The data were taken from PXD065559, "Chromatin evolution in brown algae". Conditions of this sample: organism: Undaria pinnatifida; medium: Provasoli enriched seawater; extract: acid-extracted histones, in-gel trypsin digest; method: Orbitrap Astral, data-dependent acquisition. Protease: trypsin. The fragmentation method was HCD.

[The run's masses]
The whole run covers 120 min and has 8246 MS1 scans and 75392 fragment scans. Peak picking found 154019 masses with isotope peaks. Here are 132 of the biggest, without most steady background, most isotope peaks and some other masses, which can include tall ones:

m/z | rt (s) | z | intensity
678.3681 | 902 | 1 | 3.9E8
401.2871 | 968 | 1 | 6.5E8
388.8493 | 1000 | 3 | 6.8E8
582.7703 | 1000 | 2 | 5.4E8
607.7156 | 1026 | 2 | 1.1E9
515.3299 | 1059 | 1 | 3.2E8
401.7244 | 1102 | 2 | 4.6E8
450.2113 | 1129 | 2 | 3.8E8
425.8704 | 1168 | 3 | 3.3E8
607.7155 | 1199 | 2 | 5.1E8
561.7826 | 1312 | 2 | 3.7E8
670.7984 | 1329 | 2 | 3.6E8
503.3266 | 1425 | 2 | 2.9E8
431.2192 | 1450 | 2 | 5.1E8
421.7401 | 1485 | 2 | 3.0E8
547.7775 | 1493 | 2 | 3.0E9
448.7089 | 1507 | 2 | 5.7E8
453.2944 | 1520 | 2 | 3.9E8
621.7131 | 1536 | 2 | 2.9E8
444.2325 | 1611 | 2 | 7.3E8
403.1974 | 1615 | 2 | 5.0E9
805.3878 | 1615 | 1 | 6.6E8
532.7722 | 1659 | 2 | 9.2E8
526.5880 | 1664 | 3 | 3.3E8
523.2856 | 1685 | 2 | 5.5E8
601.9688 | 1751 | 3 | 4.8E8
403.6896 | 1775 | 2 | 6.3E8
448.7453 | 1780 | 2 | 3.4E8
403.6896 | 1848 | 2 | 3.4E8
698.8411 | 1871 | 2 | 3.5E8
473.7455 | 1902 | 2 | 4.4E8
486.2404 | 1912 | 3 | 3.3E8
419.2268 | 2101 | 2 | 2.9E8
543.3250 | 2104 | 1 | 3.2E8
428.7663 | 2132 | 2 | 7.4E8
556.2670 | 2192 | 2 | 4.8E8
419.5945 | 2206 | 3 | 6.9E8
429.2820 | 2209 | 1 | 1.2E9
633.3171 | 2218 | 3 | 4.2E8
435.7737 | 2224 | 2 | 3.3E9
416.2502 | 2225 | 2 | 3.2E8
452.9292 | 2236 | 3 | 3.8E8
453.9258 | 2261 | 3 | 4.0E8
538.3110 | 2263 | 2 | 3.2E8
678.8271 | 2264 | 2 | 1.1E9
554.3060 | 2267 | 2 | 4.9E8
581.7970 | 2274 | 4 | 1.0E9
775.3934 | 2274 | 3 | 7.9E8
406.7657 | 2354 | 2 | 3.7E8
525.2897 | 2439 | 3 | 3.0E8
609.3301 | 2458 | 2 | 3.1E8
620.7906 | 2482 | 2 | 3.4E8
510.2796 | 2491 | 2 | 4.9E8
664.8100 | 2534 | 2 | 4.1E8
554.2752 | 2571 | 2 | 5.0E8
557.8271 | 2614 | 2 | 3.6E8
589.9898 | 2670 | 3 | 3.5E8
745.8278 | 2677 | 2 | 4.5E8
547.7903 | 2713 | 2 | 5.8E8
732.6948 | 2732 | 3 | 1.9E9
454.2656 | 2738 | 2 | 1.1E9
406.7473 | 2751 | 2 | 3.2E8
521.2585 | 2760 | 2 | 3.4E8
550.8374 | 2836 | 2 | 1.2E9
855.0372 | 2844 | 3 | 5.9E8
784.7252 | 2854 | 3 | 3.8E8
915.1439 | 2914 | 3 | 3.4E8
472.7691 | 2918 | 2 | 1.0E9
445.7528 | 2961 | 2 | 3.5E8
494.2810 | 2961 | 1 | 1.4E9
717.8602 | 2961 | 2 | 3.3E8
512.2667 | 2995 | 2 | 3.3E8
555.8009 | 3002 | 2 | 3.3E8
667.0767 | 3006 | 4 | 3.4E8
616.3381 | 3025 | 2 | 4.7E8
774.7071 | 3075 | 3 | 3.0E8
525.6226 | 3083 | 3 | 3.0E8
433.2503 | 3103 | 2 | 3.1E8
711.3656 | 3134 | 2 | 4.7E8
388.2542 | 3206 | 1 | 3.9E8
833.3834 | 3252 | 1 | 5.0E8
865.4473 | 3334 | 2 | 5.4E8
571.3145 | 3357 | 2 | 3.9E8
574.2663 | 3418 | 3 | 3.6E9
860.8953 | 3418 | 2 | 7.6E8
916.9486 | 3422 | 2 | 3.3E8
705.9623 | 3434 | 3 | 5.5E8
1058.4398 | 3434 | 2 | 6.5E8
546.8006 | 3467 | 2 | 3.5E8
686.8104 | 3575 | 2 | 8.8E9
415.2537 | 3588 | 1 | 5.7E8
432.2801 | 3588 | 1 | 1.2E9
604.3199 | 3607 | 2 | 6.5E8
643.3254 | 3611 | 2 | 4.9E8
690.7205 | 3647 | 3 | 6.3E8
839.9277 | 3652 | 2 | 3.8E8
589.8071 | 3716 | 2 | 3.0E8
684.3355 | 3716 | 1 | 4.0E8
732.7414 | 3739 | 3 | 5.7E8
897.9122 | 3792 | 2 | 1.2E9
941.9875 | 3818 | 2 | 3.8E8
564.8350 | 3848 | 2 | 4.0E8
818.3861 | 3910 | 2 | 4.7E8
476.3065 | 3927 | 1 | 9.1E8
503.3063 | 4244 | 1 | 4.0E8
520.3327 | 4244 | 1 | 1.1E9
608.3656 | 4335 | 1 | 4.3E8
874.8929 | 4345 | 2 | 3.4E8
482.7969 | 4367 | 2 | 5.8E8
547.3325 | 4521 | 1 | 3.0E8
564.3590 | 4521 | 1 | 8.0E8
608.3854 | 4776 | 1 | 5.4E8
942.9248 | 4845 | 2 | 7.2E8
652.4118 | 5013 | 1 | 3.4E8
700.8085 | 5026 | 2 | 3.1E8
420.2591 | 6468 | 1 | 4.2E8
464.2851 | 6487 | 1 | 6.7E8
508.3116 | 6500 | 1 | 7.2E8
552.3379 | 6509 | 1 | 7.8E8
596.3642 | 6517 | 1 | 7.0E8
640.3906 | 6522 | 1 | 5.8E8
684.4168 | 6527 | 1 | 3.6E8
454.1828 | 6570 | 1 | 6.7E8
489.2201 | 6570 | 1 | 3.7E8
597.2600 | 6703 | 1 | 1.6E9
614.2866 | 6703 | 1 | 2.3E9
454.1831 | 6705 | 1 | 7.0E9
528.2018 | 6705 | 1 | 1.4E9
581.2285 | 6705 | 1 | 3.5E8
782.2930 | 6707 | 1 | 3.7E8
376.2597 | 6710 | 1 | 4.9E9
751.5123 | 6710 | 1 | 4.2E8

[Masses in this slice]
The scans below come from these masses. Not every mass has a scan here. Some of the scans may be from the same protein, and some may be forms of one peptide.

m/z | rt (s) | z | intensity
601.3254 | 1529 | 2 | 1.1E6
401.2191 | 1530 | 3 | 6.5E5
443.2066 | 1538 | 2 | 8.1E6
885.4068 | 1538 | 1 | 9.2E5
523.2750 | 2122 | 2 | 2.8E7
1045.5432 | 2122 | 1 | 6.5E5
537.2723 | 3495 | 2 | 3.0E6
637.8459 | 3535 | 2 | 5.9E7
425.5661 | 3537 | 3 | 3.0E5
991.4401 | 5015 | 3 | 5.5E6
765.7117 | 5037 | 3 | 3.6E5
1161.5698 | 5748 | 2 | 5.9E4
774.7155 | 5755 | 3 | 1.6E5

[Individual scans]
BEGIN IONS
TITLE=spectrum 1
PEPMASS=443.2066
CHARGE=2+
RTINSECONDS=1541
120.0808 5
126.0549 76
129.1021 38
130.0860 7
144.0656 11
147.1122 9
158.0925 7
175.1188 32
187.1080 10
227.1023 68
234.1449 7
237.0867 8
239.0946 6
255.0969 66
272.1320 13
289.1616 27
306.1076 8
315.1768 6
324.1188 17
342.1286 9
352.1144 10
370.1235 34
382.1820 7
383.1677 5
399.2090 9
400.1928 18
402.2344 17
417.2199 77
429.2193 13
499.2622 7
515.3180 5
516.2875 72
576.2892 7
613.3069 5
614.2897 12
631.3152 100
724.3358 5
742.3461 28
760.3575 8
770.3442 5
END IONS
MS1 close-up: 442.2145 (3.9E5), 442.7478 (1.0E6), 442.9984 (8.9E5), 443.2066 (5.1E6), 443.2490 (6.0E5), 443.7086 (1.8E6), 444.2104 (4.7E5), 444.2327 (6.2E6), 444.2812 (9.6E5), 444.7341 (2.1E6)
Fragment matches: y5 = 631.3152 | y3 = 417.2199 | b1 = 126.0549 | y4 = 516.2875 | a2 = 227.1023 | b2 = 255.0969 | b3 = 370.1235 | y1 = 175.1188 | y6-H2O = 742.3461 | y2 = 289.1616 | y3-NH3 = 400.1928 | y2-NH3 = 272.1320 | y5-NH3 = 614.2897 | b3-H2O = 352.1144 | y3-H2O = 399.2090 | a3 = 342.1286 | y6 = 760.3575 | b2-H2O = 237.0867 | y4-NH3 = 499.2622 | y1-NH3 = 158.0925 | y5-H2O = 613.3069
Possible sequences:
  [Formyl]-PEDVQNR: 85%

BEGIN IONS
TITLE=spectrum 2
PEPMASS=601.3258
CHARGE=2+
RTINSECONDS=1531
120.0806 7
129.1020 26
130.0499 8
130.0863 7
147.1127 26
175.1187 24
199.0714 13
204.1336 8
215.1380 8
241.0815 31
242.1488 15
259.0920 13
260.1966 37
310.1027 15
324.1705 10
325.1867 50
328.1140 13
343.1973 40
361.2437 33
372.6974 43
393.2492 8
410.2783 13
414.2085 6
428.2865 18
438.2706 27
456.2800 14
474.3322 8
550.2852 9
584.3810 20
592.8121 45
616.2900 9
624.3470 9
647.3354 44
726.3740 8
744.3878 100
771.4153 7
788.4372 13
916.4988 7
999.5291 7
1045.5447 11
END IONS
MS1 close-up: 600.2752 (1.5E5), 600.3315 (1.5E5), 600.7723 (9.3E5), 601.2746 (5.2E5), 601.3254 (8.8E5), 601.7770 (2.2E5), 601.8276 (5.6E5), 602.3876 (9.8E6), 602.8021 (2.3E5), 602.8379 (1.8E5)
Fragment matches: p-NH3++ = 592.8121 | y1 = 175.1187 | y7 = 788.4372 | y9 = 1045.5447 | b5 = 624.3470 | immonium F = 120.0806 | y8 = 916.4988 | b6 = 771.4153 | b3 = 414.2085
Possible sequences:
  REQPLFANAR: 99%

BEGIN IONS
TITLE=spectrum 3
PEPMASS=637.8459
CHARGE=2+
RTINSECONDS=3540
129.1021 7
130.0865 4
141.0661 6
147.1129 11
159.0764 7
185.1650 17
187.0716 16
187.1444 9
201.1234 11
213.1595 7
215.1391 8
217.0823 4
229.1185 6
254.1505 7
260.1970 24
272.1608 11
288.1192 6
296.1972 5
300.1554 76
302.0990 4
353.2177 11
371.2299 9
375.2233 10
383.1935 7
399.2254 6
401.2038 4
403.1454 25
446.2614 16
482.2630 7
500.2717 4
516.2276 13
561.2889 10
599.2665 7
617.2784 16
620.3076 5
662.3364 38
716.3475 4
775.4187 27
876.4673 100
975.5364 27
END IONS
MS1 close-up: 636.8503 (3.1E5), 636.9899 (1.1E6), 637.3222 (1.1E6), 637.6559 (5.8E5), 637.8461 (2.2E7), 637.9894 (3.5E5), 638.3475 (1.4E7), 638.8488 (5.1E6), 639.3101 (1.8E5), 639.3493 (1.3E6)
Fragment matches: y8 = 876.4673 | b3 = 300.1554 | y6 = 662.3364 | y7 = 775.4187 | y9 = 975.5364 | TDAD internal = 403.1454 | y2 = 260.1970 | LV-CO internal = 185.1650 | b2 = 187.0716 | y4 = 446.2614 | y1 = 147.1129 | a3 = 272.1608 | VT internal = 201.1234 | y5 = 561.2889 | y3 = 375.2233 | a4 = 371.2299 | TI-CO internal = 187.1444 | TI internal = 215.1391 | y1-H2O = 129.1021 | LV internal = 213.1595 | b5-H2O = 482.2630 | a2 = 159.0764 | b4 = 399.2254 | TDA internal = 288.1192 | DL internal = 229.1185 | DAD internal = 302.0990 | y1-NH3 = 130.0865 | TD internal = 217.0823 | ITDA internal = 401.2038 | b5 = 500.2717
Possible sequences:
  ADLVTITDADIK: 99%

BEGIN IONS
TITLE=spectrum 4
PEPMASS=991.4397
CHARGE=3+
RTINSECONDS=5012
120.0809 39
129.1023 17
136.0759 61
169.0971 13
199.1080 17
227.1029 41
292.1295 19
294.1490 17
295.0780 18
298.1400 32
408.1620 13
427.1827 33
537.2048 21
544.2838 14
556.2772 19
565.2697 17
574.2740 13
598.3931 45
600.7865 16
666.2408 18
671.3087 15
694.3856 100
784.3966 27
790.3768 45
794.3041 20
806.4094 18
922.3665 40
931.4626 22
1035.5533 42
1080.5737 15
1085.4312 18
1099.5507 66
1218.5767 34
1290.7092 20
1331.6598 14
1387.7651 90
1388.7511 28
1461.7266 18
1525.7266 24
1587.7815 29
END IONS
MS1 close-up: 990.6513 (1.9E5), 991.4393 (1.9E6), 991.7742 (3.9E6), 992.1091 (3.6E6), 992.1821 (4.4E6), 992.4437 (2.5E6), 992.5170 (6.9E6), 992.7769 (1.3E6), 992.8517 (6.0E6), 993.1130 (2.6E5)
Fragment matches: y9 = 1099.5507 | immonium Y = 136.0759 | y9-CH4SO = 1035.5533 | PE internal = 227.1029 | b7 = 922.3665 | immonium F = 120.0809 | PEAE internal = 427.1827 | PEA internal = 298.1400 | y6 = 784.3966 | y13 = 1525.7266 | y7 = 931.4626 | b4 = 537.2048 | b6 = 794.3041 | QY internal = 292.1295 | y4 = 556.2772 | b5 = 666.2408 | b2 = 295.0780 | b8 = 1085.4312 | y13-CH4SO = 1461.7266 | y1-H2O = 129.1023 | PE-CO internal = 199.1080 | y2 = 294.1490 | y5 = 671.3087 | PA internal = 169.0971 | b3 = 408.1620
Possible sequences:
  M[Dioxidation]MLEEQQYQFSPEAEPAFLDYVM[Oxidation]K: 50%
  MM[Dioxidation]LEEQQYQFSPEAEPAFLDYVM[Oxidation]K: 40%

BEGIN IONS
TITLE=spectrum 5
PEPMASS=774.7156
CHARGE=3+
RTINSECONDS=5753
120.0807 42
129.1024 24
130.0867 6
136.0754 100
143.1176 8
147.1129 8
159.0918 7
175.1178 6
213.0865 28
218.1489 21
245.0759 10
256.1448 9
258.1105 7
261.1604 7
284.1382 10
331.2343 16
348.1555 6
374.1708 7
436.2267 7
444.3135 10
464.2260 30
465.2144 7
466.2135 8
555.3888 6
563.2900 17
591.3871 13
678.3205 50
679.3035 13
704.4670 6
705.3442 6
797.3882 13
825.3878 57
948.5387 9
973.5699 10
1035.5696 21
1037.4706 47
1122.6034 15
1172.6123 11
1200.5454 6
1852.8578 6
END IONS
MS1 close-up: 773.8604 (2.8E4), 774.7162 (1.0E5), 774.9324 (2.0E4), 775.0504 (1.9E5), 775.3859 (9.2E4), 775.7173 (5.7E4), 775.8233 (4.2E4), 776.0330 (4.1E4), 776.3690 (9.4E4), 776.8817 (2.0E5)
Fragment matches: immonium Y = 136.0754 | b7 = 825.3878 | b6 = 678.3205 | b9 = 1037.4706 | immonium F = 120.0807 | b4 = 464.2260 | PD internal = 213.0865 | y1-H2O = 129.1024 | y2 = 218.1489 | y9 = 1035.5696 | b5 = 563.2900 | y3 = 331.2343 | y10 = 1122.6034 | a7 = 797.3882 | y5 = 591.3871 | y4 = 444.3135 | DE internal = 245.0759 | y8 = 948.5387 | y1 = 147.1129 | a4 = 436.2267 | LF internal = 261.1604 | y1-NH3 = 130.0867 | b10 = 1200.5454 | y6 = 704.4670
Possible sequences:
  [Formyl]-IANHVDFPDYSSDELFIIAK: 85%

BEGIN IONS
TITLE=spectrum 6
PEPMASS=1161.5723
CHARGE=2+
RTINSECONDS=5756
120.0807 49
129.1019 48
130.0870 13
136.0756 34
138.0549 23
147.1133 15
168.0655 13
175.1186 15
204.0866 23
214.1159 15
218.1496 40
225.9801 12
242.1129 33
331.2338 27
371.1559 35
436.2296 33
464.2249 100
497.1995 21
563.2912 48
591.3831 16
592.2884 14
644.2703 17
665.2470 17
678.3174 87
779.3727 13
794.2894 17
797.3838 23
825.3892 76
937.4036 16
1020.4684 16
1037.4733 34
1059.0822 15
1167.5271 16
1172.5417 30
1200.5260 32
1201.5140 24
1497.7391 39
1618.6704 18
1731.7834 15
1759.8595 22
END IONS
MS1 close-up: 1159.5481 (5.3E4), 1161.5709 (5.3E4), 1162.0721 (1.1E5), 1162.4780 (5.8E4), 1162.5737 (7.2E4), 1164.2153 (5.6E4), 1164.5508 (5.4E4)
Same neutral mass as scan 5, in a different charge state and at about the same time. Recurring here: scan 5's b6, b7, b9, b10, y1, y2, y3 and y5.
Fragment matches: b4 = 464.2249 | b6 = 678.3174 | b7 = 825.3892 | immonium F = 120.0807 | y1-H2O = 129.1019 | b5 = 563.2912 | y2 = 218.1496 | y13 = 1497.7391 | b9 = 1037.4733 | immonium Y = 136.0756 | a4 = 436.2296 | b10 = 1200.5260 | a10 = 1172.5417 | y3 = 331.2338 | y15 = 1759.8595 | b14 = 1618.6704 | y5 = 591.3831 | y1 = 147.1133 | b15 = 1731.7834 | y1-NH3 = 130.0870
Possible sequences:
  [Formyl]-IANHVDFPDYSSDELFIIAK: 70%

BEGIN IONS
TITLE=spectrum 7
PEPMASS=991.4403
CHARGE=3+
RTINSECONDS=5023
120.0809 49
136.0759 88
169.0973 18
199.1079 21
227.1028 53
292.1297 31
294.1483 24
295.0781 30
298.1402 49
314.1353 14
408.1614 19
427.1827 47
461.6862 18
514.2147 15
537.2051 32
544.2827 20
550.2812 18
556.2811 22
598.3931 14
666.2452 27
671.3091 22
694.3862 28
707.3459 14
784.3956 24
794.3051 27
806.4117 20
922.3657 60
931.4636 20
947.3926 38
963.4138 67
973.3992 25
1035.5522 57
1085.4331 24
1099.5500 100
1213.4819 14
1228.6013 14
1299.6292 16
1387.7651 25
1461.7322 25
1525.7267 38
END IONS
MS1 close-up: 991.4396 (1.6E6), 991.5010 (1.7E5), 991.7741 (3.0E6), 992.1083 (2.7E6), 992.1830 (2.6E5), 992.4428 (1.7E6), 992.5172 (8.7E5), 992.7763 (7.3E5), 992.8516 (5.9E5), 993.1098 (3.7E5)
Fragment matches: y9 = 1099.5500 | immonium Y = 136.0759 | b7 = 922.3657 | y9-CH4SO = 1035.5522 | PE internal = 227.1028 | PEA internal = 298.1402 | immonium F = 120.0809 | PEAE internal = 427.1827 | y13 = 1525.7267 | b4 = 537.2051 | QY internal = 292.1297 | b2 = 295.0781 | b5 = 666.2452 | b6 = 794.3051 | y13-CH4SO = 1461.7322 | b8 = 1085.4331 | y2 = 294.1483 | y6 = 784.3956 | y4 = 556.2811 | y5 = 671.3091 | PE-CO internal = 199.1079 | y7 = 931.4636 | b3 = 408.1614 | y9++ = 550.2812 | PA internal = 169.0973 | y11 = 1299.6292 | SPE internal = 314.1353 | y10 = 1228.6013 | b9 = 1213.4819
Possible sequences:
  M[Dioxidation]MLEEQQYQFSPEAEPAFLDYVM[Oxidation]K: 65%
  MM[Dioxidation]LEEQQYQFSPEAEPAFLDYVM[Oxidation]K: 25%

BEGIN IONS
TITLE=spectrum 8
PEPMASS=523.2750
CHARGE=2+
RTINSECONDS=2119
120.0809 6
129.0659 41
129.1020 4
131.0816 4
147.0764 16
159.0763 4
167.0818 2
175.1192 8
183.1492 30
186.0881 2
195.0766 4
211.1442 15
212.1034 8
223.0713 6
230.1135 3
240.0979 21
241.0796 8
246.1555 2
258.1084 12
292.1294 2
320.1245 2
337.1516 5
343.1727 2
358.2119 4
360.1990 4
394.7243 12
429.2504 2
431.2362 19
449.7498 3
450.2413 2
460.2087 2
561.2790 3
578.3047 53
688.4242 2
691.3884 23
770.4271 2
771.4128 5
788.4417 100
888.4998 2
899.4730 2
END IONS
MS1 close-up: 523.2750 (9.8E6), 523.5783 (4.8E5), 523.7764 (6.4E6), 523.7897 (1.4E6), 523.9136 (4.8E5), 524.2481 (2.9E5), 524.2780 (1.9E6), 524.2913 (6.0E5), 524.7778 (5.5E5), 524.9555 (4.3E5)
Compared with scan 2, this peptide measures about 156.10 Da lighter. Shared peaks include scan 2's y1 and y7. Shifted by that mass: that scan's b3 to 258.1084 (b2 here).
Fragment matches: y7 = 788.4417 | y5 = 578.3047 | PL-CO internal = 183.1492 | y6 = 691.3884 | b2-H2O = 240.0979 | y4 = 431.2362 | PL internal = 211.1442 | b2 = 258.1084 | y7++ = 394.7243 | b2-NH3 = 241.0796 | y1 = 175.1192 | immonium F = 120.0809 | b3-H2O = 337.1516 | y7-NH3 = 771.4128 | y3 = 360.1990 | PLF internal = 358.2119 | a2 = 230.1135 | y5-NH3 = 561.2790 | y3-NH3 = 343.1727 | y2 = 246.1555 | y8-NH3 = 899.4730 | PLFA internal = 429.2504 | AN internal = 186.0881
Possible sequences:
  EQPLFANAR: 99%

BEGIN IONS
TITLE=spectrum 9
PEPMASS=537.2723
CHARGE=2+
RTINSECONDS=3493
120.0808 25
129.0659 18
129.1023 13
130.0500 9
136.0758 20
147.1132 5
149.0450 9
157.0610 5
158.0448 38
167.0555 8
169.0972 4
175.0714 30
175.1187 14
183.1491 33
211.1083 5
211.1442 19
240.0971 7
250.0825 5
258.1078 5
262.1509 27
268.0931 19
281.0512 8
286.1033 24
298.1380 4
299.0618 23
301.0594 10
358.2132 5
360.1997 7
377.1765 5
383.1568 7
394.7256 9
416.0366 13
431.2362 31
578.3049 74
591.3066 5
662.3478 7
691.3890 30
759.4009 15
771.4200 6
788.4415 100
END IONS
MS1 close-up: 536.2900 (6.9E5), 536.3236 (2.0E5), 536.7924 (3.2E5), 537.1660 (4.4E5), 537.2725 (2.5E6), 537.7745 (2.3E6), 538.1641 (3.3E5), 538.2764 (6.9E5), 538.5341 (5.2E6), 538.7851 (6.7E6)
Compared with scan 8, the neutral mass is about 27.99 Da heavier. Shared peaks include that scan's y1, y3, y4, y5, y6, y7 and y7++. Moved by the same mass: scan 8's b2 to 286.1033.
Fragment matches: y7 = 788.4415 | y5 = 578.3049 | b1 = 158.0448 | PL-CO internal = 183.1491 | y4 = 431.2362 | y6 = 691.3890 | immonium F = 120.0808 | b2 = 286.1033 | b2-H2O = 268.0931 | PL internal = 211.1442 | y1 = 175.1187 | a1 = 130.0500 | y7++ = 394.7256 | b3 = 383.1568 | y3 = 360.1997 | y7-NH3 = 771.4200 | a2 = 258.1078 | PLF internal = 358.2132
Possible sequences:
  [Formyl]-EQPLFANAR: 85%

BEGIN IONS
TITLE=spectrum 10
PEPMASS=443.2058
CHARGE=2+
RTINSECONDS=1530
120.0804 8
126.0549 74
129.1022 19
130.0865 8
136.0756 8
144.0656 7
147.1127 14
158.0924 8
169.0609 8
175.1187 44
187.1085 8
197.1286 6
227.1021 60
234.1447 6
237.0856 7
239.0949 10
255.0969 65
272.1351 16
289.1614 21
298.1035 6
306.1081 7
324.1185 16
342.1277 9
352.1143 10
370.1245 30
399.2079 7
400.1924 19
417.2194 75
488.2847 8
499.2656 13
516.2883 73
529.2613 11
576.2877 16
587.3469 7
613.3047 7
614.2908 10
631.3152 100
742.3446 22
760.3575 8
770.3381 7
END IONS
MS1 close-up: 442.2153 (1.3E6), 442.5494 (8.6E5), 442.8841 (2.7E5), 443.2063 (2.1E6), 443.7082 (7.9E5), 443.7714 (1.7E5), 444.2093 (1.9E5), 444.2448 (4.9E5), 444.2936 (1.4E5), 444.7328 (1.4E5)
Same precursor as scan 1 and at about the same time. Recurring here: that scan's b2, b3, y1, y2, y3, y4, y5 and y6.
Fragment matches: y5 = 631.3152 | y3 = 417.2194 | b1 = 126.0549 | y4 = 516.2883 | b2 = 255.0969 | a2 = 227.1021 | y1 = 175.1187 | b3 = 370.1245 | y6-H2O = 742.3446 | y2 = 289.1614 | y3-NH3 = 400.1924 | y2-NH3 = 272.1351 | y4-NH3 = 499.2656 | b3-H2O = 352.1143 | y5-NH3 = 614.2908 | a3 = 342.1277 | y6 = 760.3575 | y1-NH3 = 158.0924 | y3-H2O = 399.2079 | b2-H2O = 237.0856 | y5-H2O = 613.3047
Possible sequences:
  [Formyl]-PEDVQNR: 90%

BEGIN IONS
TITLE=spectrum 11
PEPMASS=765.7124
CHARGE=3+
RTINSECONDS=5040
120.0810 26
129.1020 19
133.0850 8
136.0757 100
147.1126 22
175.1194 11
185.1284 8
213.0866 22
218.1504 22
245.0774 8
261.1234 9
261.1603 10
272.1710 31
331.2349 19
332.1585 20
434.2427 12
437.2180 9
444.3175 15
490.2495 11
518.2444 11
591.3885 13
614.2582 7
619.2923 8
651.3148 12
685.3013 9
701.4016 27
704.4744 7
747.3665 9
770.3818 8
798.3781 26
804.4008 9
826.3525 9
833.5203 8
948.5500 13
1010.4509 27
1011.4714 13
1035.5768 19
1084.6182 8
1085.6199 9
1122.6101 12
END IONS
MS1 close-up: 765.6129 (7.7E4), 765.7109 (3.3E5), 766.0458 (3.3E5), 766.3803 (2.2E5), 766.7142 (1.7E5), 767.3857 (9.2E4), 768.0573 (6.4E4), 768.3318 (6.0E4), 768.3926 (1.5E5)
Against scan 5, this peptide measures about 27.01 Da lighter. Shared peaks include scan 5's y2, y3, y4, y5, y6, y8, y9 and y10. Moved by the same mass: scan 5's b4 to 437.2180, b6 to 651.3148, b7 to 798.3781, b9 to 1010.4509.
Fragment matches: immonium Y = 136.0757 | b9 = 1010.4509 | b7 = 798.3781 | immonium F = 120.0810 | y2 = 218.1504 | y1 = 147.1126 | PD internal = 213.0866 | y1-H2O = 129.1020 | y9 = 1035.5768 | y3 = 331.2349 | y4 = 444.3175 | y8 = 948.5500 | y5 = 591.3885 | y10 = 1122.6101 | b6 = 651.3148 | LF internal = 261.1603 | b4 = 437.2180 | b2 = 185.1284 | DE internal = 245.0774 | a7 = 770.3818 | y7 = 833.5203 | y6 = 704.4744
Possible sequences:
  IAN[Deamidated]HVDFPDYSSDELFIIAK: 95%

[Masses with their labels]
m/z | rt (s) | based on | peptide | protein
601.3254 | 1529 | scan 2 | REQPLFANAR | cbbX
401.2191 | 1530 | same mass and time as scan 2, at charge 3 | REQPLFANAR | cbbX
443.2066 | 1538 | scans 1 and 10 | [Formyl]-PEDVQNR | rbcL
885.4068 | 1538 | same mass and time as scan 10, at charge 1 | [Formyl]-PEDVQNR | rbcL
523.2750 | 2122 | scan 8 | EQPLFANAR | cbbX
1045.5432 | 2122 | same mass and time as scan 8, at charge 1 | EQPLFANAR | cbbX
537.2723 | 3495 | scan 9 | [Formyl]-EQPLFANAR | cbbX
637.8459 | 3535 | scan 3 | ADLVTITDADIK | cbbX
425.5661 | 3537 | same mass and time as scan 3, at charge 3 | ADLVTITDADIK | cbbX
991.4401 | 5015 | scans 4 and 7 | M[Dioxidation]MLEEQQYQFSPEAEPAFLDYVM[Oxidation]K (site uncertain) | cbbX
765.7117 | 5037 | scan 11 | IAN[Deamidated]HVDFPDYSSDELFIIAK | cbbX
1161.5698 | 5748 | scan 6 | [Formyl]-IANHVDFPDYSSDELFIIAK (uncertain) | cbbX, if the peptide is right
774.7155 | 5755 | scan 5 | [Formyl]-IANHVDFPDYSSDELFIIAK | cbbX

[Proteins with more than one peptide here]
- Scans 2, 3, 4, 5, 7, 8, 9 and 11: 5 peptides of Conserved protein CbbX (cbbX, A0A6B7IL28, Scytosiphon promiscuus). These scans cover residues 202-245, 247-256 and 284-295 of its 303 residues. Scan 6 may belong here too.